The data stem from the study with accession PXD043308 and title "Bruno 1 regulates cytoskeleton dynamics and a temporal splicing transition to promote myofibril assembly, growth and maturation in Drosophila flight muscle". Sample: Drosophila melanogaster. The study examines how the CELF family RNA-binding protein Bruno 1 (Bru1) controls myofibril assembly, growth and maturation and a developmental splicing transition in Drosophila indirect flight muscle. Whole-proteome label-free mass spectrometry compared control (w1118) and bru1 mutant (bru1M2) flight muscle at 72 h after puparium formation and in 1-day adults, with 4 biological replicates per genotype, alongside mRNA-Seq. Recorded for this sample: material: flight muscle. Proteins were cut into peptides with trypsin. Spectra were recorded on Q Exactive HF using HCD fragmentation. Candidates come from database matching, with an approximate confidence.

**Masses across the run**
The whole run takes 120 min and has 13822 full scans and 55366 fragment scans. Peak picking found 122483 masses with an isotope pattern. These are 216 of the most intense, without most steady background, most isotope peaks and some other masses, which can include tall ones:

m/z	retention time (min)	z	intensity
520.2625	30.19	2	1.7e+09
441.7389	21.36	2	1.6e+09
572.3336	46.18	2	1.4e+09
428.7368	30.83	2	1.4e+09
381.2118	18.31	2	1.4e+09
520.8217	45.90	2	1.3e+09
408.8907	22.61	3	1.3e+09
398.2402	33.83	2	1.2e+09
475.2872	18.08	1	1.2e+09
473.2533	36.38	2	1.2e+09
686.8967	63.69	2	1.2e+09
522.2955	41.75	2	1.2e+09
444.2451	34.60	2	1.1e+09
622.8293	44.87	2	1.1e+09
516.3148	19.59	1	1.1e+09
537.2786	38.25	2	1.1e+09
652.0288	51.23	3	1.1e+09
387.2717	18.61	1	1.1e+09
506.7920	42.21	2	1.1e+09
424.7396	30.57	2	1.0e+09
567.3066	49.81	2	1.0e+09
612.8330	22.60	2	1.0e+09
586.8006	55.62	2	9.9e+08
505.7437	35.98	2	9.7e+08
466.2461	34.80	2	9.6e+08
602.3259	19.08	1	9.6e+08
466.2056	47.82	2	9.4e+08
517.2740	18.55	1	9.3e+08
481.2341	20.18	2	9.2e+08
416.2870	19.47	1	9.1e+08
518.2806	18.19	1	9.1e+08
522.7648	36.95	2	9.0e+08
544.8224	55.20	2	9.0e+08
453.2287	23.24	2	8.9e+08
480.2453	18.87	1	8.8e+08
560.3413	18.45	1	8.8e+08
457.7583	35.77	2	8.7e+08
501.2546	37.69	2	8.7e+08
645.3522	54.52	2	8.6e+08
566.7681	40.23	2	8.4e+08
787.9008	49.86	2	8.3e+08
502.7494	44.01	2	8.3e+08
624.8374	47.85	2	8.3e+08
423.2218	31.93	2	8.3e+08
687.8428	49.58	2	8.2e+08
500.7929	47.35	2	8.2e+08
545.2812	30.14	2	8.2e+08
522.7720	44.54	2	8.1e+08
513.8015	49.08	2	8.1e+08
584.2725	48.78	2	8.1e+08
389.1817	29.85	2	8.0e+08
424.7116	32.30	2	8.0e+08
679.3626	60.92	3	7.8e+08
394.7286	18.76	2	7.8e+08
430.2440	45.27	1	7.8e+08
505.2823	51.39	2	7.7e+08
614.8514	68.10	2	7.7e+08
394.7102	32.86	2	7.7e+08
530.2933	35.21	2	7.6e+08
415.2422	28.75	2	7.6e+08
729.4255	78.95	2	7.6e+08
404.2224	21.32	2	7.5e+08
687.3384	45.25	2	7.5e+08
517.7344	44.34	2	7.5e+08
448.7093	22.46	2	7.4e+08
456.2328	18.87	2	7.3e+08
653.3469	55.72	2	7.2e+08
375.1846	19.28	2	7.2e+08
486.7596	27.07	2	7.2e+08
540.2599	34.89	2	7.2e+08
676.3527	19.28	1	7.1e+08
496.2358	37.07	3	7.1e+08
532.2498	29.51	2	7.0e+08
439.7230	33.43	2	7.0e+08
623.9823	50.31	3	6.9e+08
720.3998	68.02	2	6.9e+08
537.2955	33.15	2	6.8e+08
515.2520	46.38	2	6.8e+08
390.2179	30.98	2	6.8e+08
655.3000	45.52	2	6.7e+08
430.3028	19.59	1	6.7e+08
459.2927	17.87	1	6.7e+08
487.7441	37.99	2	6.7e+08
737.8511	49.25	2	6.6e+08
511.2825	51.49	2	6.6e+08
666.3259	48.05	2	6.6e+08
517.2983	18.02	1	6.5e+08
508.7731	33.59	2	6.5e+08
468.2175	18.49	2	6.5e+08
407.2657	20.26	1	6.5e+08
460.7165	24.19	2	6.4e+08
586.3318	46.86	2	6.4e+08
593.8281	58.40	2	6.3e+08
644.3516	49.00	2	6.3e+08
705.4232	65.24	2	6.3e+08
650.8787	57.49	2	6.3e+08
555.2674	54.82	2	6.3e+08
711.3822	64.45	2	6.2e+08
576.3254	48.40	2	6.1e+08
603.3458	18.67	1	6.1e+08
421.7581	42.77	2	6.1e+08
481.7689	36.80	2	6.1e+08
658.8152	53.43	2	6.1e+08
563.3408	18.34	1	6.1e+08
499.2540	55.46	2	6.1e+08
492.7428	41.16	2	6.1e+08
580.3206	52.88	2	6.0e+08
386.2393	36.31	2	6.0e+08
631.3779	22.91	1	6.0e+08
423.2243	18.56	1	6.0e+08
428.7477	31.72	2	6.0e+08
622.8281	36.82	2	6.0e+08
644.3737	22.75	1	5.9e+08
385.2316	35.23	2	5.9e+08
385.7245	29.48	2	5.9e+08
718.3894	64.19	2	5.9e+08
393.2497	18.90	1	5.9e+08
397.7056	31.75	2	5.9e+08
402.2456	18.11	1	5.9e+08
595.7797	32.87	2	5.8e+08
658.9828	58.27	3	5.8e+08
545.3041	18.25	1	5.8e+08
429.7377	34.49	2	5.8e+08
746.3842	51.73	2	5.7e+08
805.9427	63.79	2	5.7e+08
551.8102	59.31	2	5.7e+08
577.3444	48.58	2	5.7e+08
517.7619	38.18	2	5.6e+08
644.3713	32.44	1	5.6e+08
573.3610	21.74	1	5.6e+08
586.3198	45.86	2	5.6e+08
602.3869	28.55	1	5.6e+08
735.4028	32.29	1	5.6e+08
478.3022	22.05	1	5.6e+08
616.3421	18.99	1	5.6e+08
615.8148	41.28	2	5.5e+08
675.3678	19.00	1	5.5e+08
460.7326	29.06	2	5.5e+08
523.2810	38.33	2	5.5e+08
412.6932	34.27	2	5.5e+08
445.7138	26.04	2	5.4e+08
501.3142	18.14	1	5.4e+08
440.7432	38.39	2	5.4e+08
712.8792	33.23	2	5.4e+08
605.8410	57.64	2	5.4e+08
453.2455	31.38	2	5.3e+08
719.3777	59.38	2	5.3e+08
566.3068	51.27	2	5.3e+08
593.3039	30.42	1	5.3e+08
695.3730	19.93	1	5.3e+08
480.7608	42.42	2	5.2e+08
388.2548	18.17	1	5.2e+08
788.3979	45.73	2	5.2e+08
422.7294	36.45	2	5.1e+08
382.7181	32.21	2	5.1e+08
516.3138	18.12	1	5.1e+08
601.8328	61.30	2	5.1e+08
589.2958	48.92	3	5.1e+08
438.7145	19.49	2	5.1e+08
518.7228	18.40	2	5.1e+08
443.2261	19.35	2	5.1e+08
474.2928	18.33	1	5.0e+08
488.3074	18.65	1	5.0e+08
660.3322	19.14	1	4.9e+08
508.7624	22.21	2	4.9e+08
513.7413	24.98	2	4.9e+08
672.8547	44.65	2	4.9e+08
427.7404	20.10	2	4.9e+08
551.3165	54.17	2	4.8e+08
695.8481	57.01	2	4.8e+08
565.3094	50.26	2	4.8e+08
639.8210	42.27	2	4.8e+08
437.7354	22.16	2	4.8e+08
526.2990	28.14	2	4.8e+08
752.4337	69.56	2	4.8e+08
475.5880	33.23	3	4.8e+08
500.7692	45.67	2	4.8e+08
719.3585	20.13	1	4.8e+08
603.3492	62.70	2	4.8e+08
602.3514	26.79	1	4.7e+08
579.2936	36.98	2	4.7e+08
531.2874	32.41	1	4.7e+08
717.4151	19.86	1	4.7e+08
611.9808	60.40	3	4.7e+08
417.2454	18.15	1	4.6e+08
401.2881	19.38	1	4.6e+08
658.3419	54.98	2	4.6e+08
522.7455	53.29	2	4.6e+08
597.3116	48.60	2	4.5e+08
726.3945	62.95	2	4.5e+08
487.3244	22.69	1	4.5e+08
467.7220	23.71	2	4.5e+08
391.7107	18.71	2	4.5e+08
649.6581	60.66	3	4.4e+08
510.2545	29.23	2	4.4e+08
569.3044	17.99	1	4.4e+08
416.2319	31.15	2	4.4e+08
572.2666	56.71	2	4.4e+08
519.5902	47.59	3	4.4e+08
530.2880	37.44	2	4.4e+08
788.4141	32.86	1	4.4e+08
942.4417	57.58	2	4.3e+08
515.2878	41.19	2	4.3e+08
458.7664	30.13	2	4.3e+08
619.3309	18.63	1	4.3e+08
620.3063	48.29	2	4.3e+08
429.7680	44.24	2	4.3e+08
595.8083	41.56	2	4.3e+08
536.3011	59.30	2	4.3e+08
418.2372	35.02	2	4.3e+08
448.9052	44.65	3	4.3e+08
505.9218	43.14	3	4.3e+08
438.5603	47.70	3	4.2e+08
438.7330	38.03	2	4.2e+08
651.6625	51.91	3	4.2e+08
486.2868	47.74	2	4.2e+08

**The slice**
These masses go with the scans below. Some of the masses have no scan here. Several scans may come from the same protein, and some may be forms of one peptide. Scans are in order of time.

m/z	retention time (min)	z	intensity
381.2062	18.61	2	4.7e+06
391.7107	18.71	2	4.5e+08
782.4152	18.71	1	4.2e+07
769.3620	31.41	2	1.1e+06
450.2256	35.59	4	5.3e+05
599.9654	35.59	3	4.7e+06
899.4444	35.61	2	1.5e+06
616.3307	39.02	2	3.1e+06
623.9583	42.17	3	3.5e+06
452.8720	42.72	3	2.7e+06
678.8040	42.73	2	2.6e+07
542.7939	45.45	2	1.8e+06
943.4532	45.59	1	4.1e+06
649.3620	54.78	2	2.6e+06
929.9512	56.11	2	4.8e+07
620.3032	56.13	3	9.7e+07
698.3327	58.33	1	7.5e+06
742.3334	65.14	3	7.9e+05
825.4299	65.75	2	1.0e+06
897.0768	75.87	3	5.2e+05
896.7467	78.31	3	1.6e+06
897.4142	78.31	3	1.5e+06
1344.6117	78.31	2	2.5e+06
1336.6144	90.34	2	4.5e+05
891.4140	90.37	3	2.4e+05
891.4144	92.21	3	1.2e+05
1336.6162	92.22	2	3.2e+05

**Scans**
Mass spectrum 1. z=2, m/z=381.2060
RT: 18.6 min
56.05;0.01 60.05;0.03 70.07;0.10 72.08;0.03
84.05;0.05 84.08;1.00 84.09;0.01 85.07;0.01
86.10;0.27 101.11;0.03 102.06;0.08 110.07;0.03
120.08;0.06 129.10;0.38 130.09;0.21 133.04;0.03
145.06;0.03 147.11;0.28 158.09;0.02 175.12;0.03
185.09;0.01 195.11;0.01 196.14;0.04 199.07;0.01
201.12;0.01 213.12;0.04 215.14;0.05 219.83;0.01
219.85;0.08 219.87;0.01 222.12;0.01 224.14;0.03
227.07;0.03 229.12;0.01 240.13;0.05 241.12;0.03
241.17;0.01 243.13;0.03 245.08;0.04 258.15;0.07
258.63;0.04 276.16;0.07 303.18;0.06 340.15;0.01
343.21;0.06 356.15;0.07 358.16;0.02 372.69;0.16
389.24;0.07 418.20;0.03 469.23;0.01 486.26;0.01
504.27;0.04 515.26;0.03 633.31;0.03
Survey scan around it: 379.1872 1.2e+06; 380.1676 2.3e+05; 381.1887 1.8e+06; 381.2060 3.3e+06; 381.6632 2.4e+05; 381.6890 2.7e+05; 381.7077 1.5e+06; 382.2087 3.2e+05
Peak identities: y1 = 147.11, y2 = 276.16, y3 = 389.24, y4 = 504.27, b2 = 201.12, b3 = 258.15, b5 = 486.26, y1-18 = 129.10, y1-17 = 130.09, b3-18 = 240.13, prec-17^2 = 372.69, int. DLE-18 = 340.15, int. DLE = 358.16, immonium S = 60.05, immonium E-18 = 84.05, immonium K-17 = 84.08, immonium L/I = 86.10, immonium K = 101.11, immonium E = 102.06
Suggested sequence: ISGDLEK (low); else SGIDLEK (very low)
Another sequence also explains some of the peaks.

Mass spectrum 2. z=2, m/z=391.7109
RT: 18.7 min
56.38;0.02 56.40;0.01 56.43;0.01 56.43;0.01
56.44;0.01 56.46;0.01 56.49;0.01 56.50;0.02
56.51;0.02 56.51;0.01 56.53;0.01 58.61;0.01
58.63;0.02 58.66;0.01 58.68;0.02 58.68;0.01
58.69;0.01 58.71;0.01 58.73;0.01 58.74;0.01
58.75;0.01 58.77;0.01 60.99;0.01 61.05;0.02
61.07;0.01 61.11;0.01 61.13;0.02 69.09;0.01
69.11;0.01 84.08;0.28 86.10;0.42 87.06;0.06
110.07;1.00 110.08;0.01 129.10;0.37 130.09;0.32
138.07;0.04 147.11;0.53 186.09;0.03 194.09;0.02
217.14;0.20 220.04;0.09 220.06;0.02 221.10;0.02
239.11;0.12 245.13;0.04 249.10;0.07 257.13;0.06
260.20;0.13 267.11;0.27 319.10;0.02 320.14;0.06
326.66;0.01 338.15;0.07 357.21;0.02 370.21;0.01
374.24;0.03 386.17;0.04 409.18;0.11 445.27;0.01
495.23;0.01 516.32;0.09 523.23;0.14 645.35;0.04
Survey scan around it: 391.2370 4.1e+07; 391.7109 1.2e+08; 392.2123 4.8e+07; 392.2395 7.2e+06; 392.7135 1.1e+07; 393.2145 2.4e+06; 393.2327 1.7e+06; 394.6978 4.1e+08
Peak identities: y1 = 147.11, y2 = 260.20, y3 = 374.24, y4 = 445.27, y5 = 516.32, y6 = 645.35, b2 = 267.11, b3 = 338.15, b4 = 409.18, b5 = 523.23, y1-18 = 129.10, y1-17 = 130.09, y3-17 = 357.21, b2-18 = 249.10, b3-18 = 320.14, a2 = 239.11, a5 = 495.23, int. AN = 186.09, int. AAN = 257.13, int. AANL = 370.21, int. EAAN = 386.17, immonium K-17 = 84.08, immonium L/I = 86.10, immonium N = 87.06, immonium H = 110.07
Suggested sequence: HEAANLK (very high)

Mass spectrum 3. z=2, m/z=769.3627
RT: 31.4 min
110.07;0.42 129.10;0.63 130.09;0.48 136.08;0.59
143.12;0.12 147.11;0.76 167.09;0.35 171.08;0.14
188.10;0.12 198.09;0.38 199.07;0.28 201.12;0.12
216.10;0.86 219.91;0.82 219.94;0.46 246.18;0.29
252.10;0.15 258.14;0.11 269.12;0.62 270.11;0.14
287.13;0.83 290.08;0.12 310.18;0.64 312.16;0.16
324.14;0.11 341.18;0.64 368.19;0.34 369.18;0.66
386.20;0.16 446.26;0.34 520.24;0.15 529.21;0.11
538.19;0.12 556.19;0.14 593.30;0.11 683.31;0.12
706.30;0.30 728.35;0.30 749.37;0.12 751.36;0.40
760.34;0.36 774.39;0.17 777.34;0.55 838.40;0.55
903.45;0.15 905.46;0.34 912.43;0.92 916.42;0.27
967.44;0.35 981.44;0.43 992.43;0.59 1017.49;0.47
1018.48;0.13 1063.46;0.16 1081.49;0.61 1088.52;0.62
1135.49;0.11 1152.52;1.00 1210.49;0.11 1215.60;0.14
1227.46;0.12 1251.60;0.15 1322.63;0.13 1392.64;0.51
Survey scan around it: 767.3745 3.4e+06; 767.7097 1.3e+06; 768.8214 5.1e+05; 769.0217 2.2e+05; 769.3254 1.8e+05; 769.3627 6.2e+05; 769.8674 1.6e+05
Peak identities: y1 = 147.11, y2 = 246.18, y4 = 446.26, y5 = 593.30, y7 = 751.36, y8 = 838.40, y9 = 967.44, y10 = 1081.49, y11 = 1152.52, y12 = 1251.60, y13 = 1322.63, b2 = 216.10, b3 = 287.13, b4 = 386.20, y1-18 = 129.10, y1-17 = 130.09, y8-64 = 774.39, y9-64 = 903.45, y10-64 = 1017.49, y10-18 = 1063.46, y11-64 = 1088.52, y11-17 = 1135.49, y14-17 = 1392.64, b2-18 = 198.09, b2-17 = 199.07, b3-18 = 269.12, b3-17 = 270.11, b4-18 = 368.19, b4-17 = 369.18, b7-17 = 683.31, a2 = 188.10, int. SAV = 258.14
Suggested sequence: QSAVANESGTM[Oxidation]AEVK (very high)

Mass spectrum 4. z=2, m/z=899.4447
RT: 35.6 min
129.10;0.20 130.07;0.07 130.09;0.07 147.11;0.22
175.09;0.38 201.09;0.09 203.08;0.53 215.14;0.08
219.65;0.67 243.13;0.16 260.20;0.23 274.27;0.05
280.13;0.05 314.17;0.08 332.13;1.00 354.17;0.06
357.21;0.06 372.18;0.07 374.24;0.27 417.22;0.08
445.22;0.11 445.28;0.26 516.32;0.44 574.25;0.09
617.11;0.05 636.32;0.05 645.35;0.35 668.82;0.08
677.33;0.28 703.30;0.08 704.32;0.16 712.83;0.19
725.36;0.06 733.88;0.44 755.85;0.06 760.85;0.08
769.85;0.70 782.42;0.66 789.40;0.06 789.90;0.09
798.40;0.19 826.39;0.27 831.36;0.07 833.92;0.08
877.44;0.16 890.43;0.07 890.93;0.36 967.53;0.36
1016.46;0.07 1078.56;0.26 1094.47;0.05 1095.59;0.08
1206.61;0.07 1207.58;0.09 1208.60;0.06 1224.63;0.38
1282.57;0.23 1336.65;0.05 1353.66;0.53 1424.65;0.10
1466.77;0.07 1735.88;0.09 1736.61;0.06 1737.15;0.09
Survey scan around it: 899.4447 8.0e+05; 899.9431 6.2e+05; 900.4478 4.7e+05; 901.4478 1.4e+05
Against scan 2, the neutral mass is about 1015.47 Da heavier. Shared peaks include that scan's y1, y2, y3, y4, y5 and y6. Moved by the same mass: that scan's b2 to 1282.57 (b10 here), b4 to 1424.65 (b12 here).
Peak identities: y1 = 147.11, y2 = 260.20, y3 = 374.24, y4 = 445.28, y5 = 516.32, y6 = 645.35, y7 = 782.42, y8 = 967.53, y9 = 1095.59, y10 = 1224.63, y11 = 1353.66, y12 = 1466.77, y12^2 = 733.88, y13^2 = 798.40, y14^2 = 833.92, b2 = 203.08, b3 = 332.13, b4 = 445.22, b5 = 574.25, b6 = 703.30, b7 = 831.36, b8 = 1016.46, b10 = 1282.57, b12 = 1424.65, b12^2 = 712.83, b13^2 = 769.85, b14^2 = 826.39, y1-18 = 129.10, y1-17 = 130.09, y3-17 = 357.21, y9-17 = 1078.56, y10-18 = 1206.61, y11-17 = 1336.65, y11-17^2 = 668.82, y12-17^2 = 725.36, y13-18^2 = 789.40, y13-17^2 = 789.90, b12-17^2 = 704.32, b13-18^2 = 760.85, a2 = 175.09, a4 = 417.22, prec-18^2 = 890.43, prec-17^2 = 890.93, int. AE = 201.09, int. EL-28 = 215.14, int. EL = 243.13, int. AEL = 314.17, int. ELE-18 = 354.17, int. ELE = 372.18
Suggested sequence: MAELEEQK[Carbamidomethyl]HEAANLK (high)

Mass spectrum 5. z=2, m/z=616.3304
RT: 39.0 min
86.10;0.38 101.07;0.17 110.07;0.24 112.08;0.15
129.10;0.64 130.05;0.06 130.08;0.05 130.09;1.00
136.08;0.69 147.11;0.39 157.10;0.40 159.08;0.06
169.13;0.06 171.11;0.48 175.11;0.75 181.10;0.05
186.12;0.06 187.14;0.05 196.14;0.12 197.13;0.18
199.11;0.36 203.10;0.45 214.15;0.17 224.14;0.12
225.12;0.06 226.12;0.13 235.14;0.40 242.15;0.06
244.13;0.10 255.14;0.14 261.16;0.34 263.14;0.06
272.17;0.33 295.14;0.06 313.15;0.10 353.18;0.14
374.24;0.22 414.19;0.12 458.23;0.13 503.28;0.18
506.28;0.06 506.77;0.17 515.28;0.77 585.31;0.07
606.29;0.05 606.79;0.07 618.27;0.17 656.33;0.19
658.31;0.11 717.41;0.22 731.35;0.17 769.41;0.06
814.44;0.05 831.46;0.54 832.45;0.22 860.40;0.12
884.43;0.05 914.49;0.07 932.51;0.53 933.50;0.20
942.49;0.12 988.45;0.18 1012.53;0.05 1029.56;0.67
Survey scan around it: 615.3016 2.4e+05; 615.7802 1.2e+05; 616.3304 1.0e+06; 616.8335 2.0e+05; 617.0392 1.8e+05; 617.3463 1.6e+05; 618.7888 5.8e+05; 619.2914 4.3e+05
Peak identities: y1 = 147.11, y2 = 261.16, y3 = 374.24, y4 = 503.28, y7 = 831.46, y8 = 932.51, y9 = 1029.56, y9^2 = 515.28, b2 = 203.10, y1-18 = 129.10, y1-17 = 130.09, y2-17 = 244.13, y8-18 = 914.49, y9-17 = 1012.53, y9-18^2 = 506.28, y9-17^2 = 506.77, a2 = 175.11, int. TP-28 = 171.11, int. TP-18 = 181.10, int. TP = 199.11, int. PTN-18 = 295.14, int. PTN = 313.15, int. PTNTLE = 656.33, immonium L/I = 86.10
Suggested sequence: TTPTNTLELNK (very high)

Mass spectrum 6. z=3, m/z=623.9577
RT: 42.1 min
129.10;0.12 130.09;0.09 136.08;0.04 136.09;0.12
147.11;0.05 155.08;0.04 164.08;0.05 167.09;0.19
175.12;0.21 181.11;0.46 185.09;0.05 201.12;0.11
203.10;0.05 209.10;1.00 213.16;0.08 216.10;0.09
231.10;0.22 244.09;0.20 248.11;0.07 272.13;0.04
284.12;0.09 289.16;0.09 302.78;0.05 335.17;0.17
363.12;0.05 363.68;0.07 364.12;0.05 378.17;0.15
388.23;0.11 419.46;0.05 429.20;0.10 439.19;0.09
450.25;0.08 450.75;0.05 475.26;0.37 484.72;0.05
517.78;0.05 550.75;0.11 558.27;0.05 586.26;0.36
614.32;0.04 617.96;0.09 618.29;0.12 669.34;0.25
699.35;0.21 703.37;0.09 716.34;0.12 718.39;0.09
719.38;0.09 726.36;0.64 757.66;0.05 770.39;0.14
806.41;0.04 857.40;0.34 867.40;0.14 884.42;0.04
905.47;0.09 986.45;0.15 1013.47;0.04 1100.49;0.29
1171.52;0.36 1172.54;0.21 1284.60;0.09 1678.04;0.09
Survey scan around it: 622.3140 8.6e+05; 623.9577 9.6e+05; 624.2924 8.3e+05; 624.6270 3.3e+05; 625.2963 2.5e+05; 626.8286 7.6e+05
Peak identities: y1 = 175.12, y2 = 289.16, y3 = 388.23, y4 = 475.26, y5 = 669.34, y5^2 = 335.17, y6 = 726.36, y6^2 = 363.68, y7 = 857.40, y7^2 = 429.20, y8 = 986.45, y9 = 1100.49, y9^2 = 550.75, y10 = 1171.52, y11 = 1284.60, y12^2 = 716.34, b2 = 209.10, b4 = 439.19, b5 = 586.26, b6 = 699.35, b7 = 770.39, b8 = 884.42, b9 = 1013.47, y2-17 = 272.13, y8-18^2 = 484.72, b8-17 = 867.40, a2 = 181.11, a5 = 558.27, prec-18^3 = 617.96, prec-17^3 = 618.29, int. TE-28 = 203.10, int. NE-28 = 216.10, int. TE = 231.10, int. NE = 244.09, int. TEF = 378.17
Suggested sequence: HATEFLANEMGH[Carbamidomethyl]SVNR (high)

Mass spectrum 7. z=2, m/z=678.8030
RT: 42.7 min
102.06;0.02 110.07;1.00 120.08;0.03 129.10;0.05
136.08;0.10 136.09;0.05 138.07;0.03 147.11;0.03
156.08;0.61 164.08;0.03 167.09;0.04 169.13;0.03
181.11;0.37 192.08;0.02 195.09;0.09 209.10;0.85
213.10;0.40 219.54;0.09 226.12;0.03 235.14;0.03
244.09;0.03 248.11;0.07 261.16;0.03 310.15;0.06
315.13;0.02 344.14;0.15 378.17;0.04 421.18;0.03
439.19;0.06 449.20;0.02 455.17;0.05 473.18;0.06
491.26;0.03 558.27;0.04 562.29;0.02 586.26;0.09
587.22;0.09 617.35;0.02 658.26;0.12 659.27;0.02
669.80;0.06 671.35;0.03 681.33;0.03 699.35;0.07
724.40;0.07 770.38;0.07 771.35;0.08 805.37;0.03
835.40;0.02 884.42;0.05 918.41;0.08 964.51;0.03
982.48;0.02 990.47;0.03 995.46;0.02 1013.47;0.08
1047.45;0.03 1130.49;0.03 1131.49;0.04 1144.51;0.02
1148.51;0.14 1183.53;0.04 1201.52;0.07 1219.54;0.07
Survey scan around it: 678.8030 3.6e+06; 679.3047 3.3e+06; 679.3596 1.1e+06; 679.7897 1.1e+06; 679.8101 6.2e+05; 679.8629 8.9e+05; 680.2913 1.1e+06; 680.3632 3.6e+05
Compared with scan 6, the neutral mass is about 513.26 Da lighter. Shared peaks include scan 6's b2, b4, b5, b6, b7, b8 and b9. Moved by the same mass: scan 6's y5 to 156.08 (y1 here), y6 to 213.10 (y2 here), y7 to 344.14 (y3 here), y8 to 473.18 (y4 here), y9 to 587.22 (y5 here).
Peak identities: y1 = 156.08, y2 = 213.10, y3 = 344.14, y4 = 473.18, y5 = 587.22, y6 = 658.26, y7 = 771.35, y8 = 918.41, y9 = 1047.45, y10 = 1148.51, y11 = 1219.54, b2 = 209.10, b3 = 310.15, b4 = 439.19, b5 = 586.26, b6 = 699.35, b7 = 770.38, b8 = 884.42, b9 = 1013.47, b10 = 1144.51, b11 = 1201.52, y1-18 = 138.07, y2-18 = 195.09, y4-18 = 455.17, y10-18 = 1130.49, y10-17 = 1131.49, b4-18 = 421.18, b6-18 = 681.33, b9-18 = 995.46, b11-18 = 1183.53, a2 = 181.11, a5 = 558.27, a6 = 671.35, prec-18^2 = 669.80, int. NE = 244.09, int. ANE = 315.13, int. ATEF = 449.20, immonium E = 102.06, immonium H = 110.07, immonium F = 120.08
Suggested sequence: HATEFLANEMGH (very high)

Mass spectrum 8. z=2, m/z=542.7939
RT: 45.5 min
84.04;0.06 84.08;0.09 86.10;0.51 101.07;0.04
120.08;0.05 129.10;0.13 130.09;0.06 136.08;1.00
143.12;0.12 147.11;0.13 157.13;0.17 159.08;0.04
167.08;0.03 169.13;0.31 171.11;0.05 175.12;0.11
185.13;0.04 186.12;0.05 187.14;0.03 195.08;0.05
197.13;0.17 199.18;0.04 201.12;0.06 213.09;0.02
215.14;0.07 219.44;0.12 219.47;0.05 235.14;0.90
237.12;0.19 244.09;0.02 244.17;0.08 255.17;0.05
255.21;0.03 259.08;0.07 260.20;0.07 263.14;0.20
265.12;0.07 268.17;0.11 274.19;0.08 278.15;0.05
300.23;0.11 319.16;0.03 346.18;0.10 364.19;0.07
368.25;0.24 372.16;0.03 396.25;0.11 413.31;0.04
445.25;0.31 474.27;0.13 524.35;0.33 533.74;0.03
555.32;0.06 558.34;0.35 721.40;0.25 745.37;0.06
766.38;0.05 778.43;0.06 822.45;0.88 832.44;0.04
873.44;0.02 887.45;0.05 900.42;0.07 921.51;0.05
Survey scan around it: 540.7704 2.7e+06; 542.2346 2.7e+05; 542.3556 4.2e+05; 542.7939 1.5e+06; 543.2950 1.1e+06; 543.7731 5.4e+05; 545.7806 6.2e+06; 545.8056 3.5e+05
Peak identities: y1 = 175.12, y2 = 274.19, y4 = 445.25, y5 = 558.34, y6 = 721.40, y7 = 822.45, y8 = 921.51, b2 = 263.14, b3 = 364.19, b3-18 = 346.18, a2 = 235.14, int. LG-28 = 143.12, int. LG = 171.11, int. VT = 201.12, int. TY-28 = 237.12, int. TY = 265.12, immonium L/I = 86.10, immonium Y = 136.08
Suggested sequence: YVTYLGNVR (very high)

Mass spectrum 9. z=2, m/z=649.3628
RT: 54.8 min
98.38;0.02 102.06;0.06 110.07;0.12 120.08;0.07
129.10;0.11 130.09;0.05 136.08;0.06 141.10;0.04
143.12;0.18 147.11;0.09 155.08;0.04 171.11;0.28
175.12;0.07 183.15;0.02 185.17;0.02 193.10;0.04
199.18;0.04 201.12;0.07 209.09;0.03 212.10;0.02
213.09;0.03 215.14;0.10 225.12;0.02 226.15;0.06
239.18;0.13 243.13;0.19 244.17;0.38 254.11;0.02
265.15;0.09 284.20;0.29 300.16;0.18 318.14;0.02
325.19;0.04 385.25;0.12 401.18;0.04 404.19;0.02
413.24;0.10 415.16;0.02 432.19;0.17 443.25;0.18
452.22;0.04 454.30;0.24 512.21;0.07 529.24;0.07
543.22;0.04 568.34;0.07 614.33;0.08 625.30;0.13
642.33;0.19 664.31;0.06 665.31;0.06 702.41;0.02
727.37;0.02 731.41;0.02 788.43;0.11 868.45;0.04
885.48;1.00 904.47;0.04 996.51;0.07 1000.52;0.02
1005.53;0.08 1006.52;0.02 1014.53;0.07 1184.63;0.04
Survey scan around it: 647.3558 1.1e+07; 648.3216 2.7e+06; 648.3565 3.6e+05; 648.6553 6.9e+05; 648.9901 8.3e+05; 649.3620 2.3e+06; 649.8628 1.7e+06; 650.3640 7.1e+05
Peak identities: y1 = 147.11, y2 = 244.17, y4 = 454.30, y5 = 568.34, y6 = 731.41, y7 = 788.43, y8 = 885.48, y8^2 = 443.25, y9 = 1014.53, y11 = 1184.63, b2 = 171.11, b3 = 284.20, b4 = 413.24, y1-18 = 129.10, y1-17 = 130.09, y2-18 = 226.15, y8-17 = 868.45, y9-18 = 996.51, a2 = 143.12, a4 = 385.25, int. PG = 155.08, int. NP = 212.10, int. LE-28 = 215.14, int. LE-18 = 225.12, int. LE = 243.13, int. GLE = 300.16, int. PGY = 318.14, int. NPL = 325.19, int. PGYN = 432.19, int. PGYNP = 529.24, int. PGYNPL = 642.33, immonium E = 102.06, immonium Y = 136.08
Suggested sequence: LGLEPGYNPLPK (very high)

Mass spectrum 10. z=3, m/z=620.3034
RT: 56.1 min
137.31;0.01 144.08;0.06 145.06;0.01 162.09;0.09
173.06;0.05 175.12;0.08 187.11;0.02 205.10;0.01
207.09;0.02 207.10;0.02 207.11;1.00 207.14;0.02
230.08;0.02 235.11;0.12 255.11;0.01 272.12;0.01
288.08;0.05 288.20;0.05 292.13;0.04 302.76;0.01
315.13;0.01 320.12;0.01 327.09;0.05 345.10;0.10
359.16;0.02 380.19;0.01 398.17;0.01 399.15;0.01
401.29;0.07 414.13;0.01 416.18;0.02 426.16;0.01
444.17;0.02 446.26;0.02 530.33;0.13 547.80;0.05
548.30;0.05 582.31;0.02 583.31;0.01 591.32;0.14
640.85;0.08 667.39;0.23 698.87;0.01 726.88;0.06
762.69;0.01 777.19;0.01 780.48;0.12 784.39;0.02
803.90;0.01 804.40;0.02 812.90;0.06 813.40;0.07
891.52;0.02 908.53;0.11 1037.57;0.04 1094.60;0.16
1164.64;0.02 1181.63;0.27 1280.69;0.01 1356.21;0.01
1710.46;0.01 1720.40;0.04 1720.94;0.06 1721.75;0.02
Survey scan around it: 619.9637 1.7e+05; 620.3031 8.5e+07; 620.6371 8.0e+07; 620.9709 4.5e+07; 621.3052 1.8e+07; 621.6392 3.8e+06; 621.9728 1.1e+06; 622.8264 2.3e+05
Peak identities: y1 = 175.12, y2 = 288.20, y3 = 401.29, y4 = 530.33, y5 = 667.39, y6 = 780.48, y7 = 908.53, y8 = 1037.57, y9 = 1094.60, y9^2 = 547.80, y10 = 1181.63, y10^2 = 591.32, y11 = 1280.69, y11^2 = 640.85, y13^2 = 726.88, y14^2 = 784.39, y15^2 = 812.90, b2 = 235.11, b3 = 292.13, y7-17^2 = 446.26, y10-18^2 = 582.31, y15-18^2 = 803.90, y15-17^2 = 804.40, a2 = 207.11, int. SG = 145.06, int. GD = 173.06, int. VS = 187.11, int. FG = 205.10, int. GDG = 230.08, int. GDV = 272.12, int. DGD = 288.08, int. GEQ = 315.13, int. FGD = 320.12, int. GDGD = 345.10, int. GDVS = 359.16, int. LHE = 380.19, y9^2+i = 548.30, y15^2+i = 813.40
Suggested sequence: SFGDGDVSGEQLHEILR (very high)

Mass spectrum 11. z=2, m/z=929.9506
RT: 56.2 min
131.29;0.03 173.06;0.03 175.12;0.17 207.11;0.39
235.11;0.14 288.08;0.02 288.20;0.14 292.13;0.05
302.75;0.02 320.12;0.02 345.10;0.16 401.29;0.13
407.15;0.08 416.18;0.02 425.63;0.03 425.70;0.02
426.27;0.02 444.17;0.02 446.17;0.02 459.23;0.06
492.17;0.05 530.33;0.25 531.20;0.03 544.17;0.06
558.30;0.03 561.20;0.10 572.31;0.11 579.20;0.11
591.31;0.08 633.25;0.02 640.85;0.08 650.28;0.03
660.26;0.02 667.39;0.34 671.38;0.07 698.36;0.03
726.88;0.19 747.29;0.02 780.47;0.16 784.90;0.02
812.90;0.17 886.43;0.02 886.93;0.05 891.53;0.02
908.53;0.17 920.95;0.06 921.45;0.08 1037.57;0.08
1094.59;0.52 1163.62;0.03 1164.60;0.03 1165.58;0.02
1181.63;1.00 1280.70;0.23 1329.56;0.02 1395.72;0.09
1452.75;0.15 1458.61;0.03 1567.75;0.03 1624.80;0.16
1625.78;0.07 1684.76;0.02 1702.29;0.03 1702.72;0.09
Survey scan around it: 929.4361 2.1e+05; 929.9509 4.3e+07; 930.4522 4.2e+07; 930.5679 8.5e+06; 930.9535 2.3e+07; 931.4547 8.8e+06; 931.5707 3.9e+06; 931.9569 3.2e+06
Same neutral mass as scan 10, in a different charge state and at about the same time. The peaks in common include scan 10's y8, y9, y10, y10^2, y11, y11^2, y13^2 and y15^2.
Peak identities: y1 = 175.12, y2 = 288.20, y3 = 401.29, y4 = 530.33, y5 = 667.39, y6 = 780.47, y7 = 908.53, y8 = 1037.57, y9 = 1094.59, y10 = 1181.63, y10^2 = 591.31, y11 = 1280.70, y11^2 = 640.85, y12 = 1395.72, y12^2 = 698.36, y13 = 1452.75, y13^2 = 726.88, y14 = 1567.75, y15 = 1624.80, y15^2 = 812.90, y16^2 = 886.43, b2 = 235.11, b3 = 292.13, b4 = 407.15, b6 = 579.20, b13 = 1329.56, b14 = 1458.61, b16 = 1684.76, y10-18 = 1163.62, y10-17 = 1164.60, b5-18 = 446.17, b6-18 = 561.20, b7-18 = 660.26, b8-18 = 747.29, a2 = 207.11, prec-18^2 = 920.95, int. GD = 173.06, int. DGD = 288.08, int. FGD = 320.12, int. GDGD = 345.10, prec-18^2+i = 921.45
Suggested sequence: SFGDGDVSGEQLHEILR (very high)

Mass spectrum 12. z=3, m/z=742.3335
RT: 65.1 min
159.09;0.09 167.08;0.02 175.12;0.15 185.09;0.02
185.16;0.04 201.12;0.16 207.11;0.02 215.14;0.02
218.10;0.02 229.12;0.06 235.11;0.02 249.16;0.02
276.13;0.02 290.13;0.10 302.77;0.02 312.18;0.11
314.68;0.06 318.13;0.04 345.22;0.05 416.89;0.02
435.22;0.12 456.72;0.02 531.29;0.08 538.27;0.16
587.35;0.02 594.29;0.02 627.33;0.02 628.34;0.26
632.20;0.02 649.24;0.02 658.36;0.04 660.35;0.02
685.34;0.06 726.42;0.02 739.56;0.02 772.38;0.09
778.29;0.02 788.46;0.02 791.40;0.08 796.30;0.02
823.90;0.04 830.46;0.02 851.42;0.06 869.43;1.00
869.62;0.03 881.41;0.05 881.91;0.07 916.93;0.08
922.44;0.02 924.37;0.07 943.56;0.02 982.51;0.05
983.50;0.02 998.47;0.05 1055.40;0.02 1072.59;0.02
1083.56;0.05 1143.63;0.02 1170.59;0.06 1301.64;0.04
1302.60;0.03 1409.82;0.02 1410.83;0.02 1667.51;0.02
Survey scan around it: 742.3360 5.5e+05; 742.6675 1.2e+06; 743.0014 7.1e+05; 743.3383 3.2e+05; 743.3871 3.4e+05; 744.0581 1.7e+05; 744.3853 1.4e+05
Peak identities: y1 = 175.12, y2 = 312.18, y4 = 538.27, y5 = 685.34, y6 = 772.38, y7 = 869.43, y7^2 = 435.22, y8 = 982.51, y9 = 1083.56, y10 = 1170.59, y11 = 1301.64, b2 = 318.13, b5 = 649.24, b6 = 796.30, b7 = 924.37, b8 = 1055.40, y7-18 = 851.42, y15-17^2 = 881.41, b6-18 = 778.29, a2 = 290.13, int. PS-18 = 167.08, int. PS = 185.09, int. SF-28 = 207.11, int. TI = 215.14, int. SF = 235.11, int. FQ = 276.13, immonium W = 159.09, y15-17^2+i = 881.91
Suggested sequence: WMEDSFQMSTIPSFPEHR (very high)

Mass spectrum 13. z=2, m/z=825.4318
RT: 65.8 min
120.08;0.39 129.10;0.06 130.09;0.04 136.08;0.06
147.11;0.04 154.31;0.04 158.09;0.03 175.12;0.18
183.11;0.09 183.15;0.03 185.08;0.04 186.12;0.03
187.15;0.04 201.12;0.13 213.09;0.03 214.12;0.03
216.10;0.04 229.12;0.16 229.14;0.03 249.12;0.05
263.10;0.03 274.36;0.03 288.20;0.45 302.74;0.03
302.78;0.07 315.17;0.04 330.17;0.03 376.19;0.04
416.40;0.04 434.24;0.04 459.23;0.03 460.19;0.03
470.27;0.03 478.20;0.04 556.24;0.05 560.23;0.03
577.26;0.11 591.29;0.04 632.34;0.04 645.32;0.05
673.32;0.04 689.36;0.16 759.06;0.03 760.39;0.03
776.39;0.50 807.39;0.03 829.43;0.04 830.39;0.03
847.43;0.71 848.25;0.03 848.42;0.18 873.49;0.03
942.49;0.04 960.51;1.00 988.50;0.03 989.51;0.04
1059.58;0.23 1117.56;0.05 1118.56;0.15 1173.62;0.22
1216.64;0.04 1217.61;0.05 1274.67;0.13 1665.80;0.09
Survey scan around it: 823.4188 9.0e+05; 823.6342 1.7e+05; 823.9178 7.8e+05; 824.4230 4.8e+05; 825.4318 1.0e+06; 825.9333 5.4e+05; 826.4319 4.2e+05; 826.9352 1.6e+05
Peak identities: y1 = 175.12, y2 = 288.20, y5 = 632.34, y6 = 689.36, y7 = 776.39, y8 = 847.43, y9 = 960.51, y10 = 1059.58, y11 = 1173.62, y12 = 1274.67, b2 = 229.12, b3 = 376.19, b5 = 591.29, y1-17 = 158.09, y8-18 = 829.43, y8-17 = 830.39, y9-18 = 942.49, b4-18 = 459.23, b6-17 = 673.32, a2 = 201.12, int. NV-28 = 186.12, int. NV = 214.12, int. TN = 216.10, int. FT = 249.12, int. DF = 263.10, int. TNV = 315.17, int. DFTN = 478.20, immonium F = 120.08
Suggested sequence: IDFTNVLASGTQDIR (very high)

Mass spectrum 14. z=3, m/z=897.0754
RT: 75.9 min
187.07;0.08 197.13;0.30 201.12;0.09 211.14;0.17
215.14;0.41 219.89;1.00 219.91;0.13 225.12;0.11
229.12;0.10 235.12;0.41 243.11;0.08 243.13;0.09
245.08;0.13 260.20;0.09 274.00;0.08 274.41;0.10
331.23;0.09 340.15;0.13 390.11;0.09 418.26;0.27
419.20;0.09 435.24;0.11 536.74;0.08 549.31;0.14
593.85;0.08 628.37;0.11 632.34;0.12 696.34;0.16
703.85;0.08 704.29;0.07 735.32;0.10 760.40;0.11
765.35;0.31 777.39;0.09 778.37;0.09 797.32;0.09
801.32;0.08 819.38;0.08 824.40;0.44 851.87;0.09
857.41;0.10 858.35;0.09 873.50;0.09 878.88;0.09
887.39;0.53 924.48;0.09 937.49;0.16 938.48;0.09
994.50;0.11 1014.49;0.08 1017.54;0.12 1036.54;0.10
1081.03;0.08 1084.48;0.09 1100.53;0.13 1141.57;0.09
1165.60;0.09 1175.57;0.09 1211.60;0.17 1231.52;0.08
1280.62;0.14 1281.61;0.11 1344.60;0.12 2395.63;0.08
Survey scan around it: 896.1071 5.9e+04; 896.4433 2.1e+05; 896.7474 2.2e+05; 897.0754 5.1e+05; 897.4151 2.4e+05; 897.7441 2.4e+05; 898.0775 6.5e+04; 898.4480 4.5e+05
Peak identities: y2 = 260.20, y3 = 331.23, y4 = 418.26, y5 = 549.31, y6 = 696.34, y7 = 824.40, y8 = 937.49, y9 = 1100.53, b2 = 243.13, b6 = 704.29, b11 = 1231.52, b12 = 1344.60, y4-17^2 = 201.12, y6-64 = 632.34, y7-64 = 760.40, y9-64 = 1036.54, b2-18 = 225.12, b3-18 = 340.15, b7-17 = 801.32, b10-18 = 1084.48, a2 = 215.14
Suggested sequence: EIDTNMNGQVELDEYLQM[Oxidation]MSAIK via the M+1 peak (moderate); else EIDTNMN[Deamidated]GQVELDEYLQM[Oxidation]MSAIK (very low)
The extra dalton could be deamidation or an isotope peak.

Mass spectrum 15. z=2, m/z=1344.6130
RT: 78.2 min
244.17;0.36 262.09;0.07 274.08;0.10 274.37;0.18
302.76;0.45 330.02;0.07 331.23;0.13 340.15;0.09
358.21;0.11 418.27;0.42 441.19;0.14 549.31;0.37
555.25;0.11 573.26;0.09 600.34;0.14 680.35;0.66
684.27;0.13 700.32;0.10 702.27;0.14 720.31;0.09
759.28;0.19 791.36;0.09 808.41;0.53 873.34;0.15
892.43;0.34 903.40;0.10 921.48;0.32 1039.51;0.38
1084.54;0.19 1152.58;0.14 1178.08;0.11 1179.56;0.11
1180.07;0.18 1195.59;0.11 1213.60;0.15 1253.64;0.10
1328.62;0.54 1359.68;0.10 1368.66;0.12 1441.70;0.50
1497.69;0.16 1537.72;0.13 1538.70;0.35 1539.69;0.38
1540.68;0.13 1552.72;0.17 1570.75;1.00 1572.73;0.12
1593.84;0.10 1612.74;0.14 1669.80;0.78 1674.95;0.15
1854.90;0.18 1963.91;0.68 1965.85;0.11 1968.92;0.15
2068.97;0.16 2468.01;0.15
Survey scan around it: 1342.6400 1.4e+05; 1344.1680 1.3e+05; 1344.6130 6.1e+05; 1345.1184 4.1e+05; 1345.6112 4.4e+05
Peak identities: y3 = 331.23, y4 = 418.27, y5 = 549.31, y6 = 680.35, y7 = 808.41, y8 = 921.48, y9 = 1084.54, y10 = 1213.60, y11 = 1328.62, y12 = 1441.70, y13 = 1570.75, y14 = 1669.80, y16 = 1854.90, y17 = 1968.92, b5 = 573.26, y7-17 = 791.36, y10-18 = 1195.59, y13-18 = 1552.72, b3-18 = 340.15, b4-18 = 441.19, b5-18 = 555.25, b6-18 = 702.27, b8-18 = 873.34, b14-64 = 1540.68, int. NM[Oxidation] = 262.09
Suggested sequence: EIDTNM[Oxidation]NGQVELDEYLQMMSAIK (very high)

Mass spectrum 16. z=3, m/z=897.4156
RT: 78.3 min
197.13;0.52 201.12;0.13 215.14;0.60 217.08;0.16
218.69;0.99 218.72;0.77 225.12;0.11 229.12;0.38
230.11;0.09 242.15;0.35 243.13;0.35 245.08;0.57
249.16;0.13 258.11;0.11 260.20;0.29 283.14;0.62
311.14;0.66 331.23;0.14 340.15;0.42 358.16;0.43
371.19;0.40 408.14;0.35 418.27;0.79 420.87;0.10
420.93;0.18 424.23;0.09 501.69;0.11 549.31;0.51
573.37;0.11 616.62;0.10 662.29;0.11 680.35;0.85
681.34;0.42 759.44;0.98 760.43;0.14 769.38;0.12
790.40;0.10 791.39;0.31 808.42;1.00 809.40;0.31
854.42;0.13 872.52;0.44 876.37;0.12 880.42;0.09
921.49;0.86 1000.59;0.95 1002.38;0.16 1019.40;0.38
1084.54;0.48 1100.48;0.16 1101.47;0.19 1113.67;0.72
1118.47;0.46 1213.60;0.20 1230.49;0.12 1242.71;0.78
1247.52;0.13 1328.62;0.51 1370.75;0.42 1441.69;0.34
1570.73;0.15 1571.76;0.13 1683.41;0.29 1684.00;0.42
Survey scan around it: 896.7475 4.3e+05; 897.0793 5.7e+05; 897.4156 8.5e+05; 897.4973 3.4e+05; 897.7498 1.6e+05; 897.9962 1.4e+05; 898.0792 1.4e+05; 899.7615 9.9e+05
Peak identities: y2 = 260.20, y3 = 331.23, y4 = 418.27, y5 = 549.31, y6 = 680.35, y7 = 808.42, y8 = 921.49, y9 = 1084.54, y10 = 1213.60, y11 = 1328.62, y12 = 1441.69, y13 = 1570.73, b2 = 243.13, b3 = 358.16, b9 = 1019.40, b10 = 1118.47, b11 = 1247.52, y4-17^2 = 201.12, y7-18 = 790.40, y7-17 = 791.39, b2-18 = 225.12, b3-18 = 340.15, b9-17 = 1002.38, b10-18 = 1100.48, b10-17 = 1101.47, b11-17 = 1230.49, a2 = 215.14, int. DT = 217.08, int. ID = 229.12, int. LQ = 242.15, int. DE = 245.08, int. DEY = 408.14
Suggested sequence: EIDTNM[Oxidation]NGQVELDEYLQMMSAIK via the M+2 peak (very high)

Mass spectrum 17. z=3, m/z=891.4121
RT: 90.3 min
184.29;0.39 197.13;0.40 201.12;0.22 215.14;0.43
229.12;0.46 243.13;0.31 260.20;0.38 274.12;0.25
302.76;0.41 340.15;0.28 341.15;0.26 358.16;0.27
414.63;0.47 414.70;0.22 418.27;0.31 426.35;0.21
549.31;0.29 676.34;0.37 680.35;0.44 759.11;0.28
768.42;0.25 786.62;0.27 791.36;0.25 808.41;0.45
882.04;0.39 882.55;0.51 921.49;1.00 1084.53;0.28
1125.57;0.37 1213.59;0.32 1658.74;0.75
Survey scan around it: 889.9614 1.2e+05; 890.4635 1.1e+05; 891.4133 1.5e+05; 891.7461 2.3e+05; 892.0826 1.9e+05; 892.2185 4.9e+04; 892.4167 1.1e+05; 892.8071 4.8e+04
Compared with scan 15, this peptide measures about 16.00 Da lighter. The peaks in common include that scan's y4, y5, y6, y7, y8 and y10.
Peak identities: y2 = 260.20, y4 = 418.27, y5 = 549.31, y6 = 680.35, y7 = 808.41, y8 = 921.49, y10 = 1213.59, b2 = 243.13, b3 = 358.16, y4-17^2 = 201.12, b3-18 = 340.15, a2 = 215.14, int. ID = 229.12
Suggested sequence: EIDTNMNGQVELDEYLQMMSAIK (high)

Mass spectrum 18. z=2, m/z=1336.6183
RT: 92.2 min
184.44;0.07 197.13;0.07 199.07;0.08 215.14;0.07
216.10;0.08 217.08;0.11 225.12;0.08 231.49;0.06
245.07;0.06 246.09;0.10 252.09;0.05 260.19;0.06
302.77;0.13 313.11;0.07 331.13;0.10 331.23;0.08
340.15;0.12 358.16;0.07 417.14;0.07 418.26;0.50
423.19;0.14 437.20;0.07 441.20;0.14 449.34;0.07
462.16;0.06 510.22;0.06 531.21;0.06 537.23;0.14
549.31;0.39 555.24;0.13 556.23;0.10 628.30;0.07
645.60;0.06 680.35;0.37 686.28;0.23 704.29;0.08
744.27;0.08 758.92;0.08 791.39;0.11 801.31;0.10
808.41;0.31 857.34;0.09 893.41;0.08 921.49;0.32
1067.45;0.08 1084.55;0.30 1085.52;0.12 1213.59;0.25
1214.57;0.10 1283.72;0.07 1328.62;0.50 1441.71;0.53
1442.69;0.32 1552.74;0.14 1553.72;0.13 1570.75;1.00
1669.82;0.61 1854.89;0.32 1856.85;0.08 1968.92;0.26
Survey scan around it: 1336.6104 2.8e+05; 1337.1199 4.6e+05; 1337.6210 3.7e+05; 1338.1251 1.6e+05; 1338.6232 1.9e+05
Same neutral mass as scan 17, in a different charge state, but 2 min later. The peaks in common include that scan's b3, y2, y4, y5, y6, y7, y8 and y10.
Peak identities: y2 = 260.19, y3 = 331.23, y4 = 418.26, y5 = 549.31, y6 = 680.35, y7 = 808.41, y8 = 921.49, y9 = 1084.55, y10 = 1213.59, y11 = 1328.62, y12 = 1441.71, y13 = 1570.75, y14 = 1669.82, y16 = 1854.89, y17 = 1968.92, b3 = 358.16, b6 = 704.29, y13-18 = 1552.74, y13-17 = 1553.72, b2-18 = 225.12, b3-18 = 340.15, b4-18 = 441.20, b5-18 = 555.24, b5-17 = 556.23, b6-18 = 686.28, b7-17 = 801.31, b8-18 = 857.34, a2 = 215.14, int. DT-18 = 199.07, int. TN = 216.10, int. DT = 217.08, int. NM = 246.09, int. DTN-18 = 313.11, int. DTN = 331.13, int. DTNM = 462.16
Suggested sequence: EIDTNMNGQVELDEYLQMMSAIK (very high)

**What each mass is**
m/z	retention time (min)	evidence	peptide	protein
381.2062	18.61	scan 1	ISGDLEK (only a guess)	-
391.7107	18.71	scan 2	HEAANLK	Gpo1
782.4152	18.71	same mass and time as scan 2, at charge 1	HEAANLK	Gpo1
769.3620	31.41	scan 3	QSAVANESGTM[Oxidation]AEVK	LD44914p (Q95TK5)
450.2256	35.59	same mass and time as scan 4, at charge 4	MAELEEQK[Carbamidomethyl]HEAANLK	Gpo1
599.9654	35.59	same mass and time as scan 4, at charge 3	MAELEEQK[Carbamidomethyl]HEAANLK	Gpo1
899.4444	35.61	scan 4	MAELEEQK[Carbamidomethyl]HEAANLK	Gpo1
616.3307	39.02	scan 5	TTPTNTLELNK	LD44914p (Q95TK5)
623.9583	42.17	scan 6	HATEFLANEMGH[Carbamidomethyl]SVNR	Gpo1
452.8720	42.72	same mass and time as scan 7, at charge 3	HATEFLANEMGH	Gpo1
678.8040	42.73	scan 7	HATEFLANEMGH	Gpo1
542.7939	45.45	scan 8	YVTYLGNVR	LD44914p (Q95TK5)
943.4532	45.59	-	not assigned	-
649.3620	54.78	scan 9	LGLEPGYNPLPK	LD44914p (Q95TK5)
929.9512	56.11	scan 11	SFGDGDVSGEQLHEILR	Gpo1
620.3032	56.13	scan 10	SFGDGDVSGEQLHEILR	Gpo1
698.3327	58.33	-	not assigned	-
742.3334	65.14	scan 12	WMEDSFQMSTIPSFPEHR	LD44914p (Q95TK5)
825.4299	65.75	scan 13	IDFTNVLASGTQDIR	LD44914p (Q95TK5)
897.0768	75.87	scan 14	EIDTNMNGQVELDEYLQM[Oxidation]MSAIK via the M+1 peak (uncertain)	Gpo1
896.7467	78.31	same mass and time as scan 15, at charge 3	EIDTNM[Oxidation]NGQVELDEYLQMMSAIK	Gpo1
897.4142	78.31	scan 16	EIDTNM[Oxidation]NGQVELDEYLQMMSAIK via the M+2 peak	Gpo1
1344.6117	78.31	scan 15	EIDTNM[Oxidation]NGQVELDEYLQMMSAIK	Gpo1
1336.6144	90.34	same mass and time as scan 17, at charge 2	EIDTNMNGQVELDEYLQMMSAIK	Gpo1
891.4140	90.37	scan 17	EIDTNMNGQVELDEYLQMMSAIK	Gpo1
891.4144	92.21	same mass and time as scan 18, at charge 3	EIDTNMNGQVELDEYLQMMSAIK	Gpo1
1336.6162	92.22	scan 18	EIDTNMNGQVELDEYLQMMSAIK	Gpo1

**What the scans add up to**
- Scans 2, 4, 6, 7, 10, 11, 14, 15, 16, 17 and 18: 6 peptides of Glycerol-3-phosphate dehydrogenase (Gpo1, Q7K569). These scans cover residues 589-604, 648-687 and 699-713 of its 724 residues.
- Scans 3, 5, 8, 9, 12 and 13: 6 peptides of LD44914p (Dmel\CG1635, Q95TK5). These scans cover residues 47-61, 68-79, 120-128, 171-185, 287-297 and 306-323 of its 448 residues.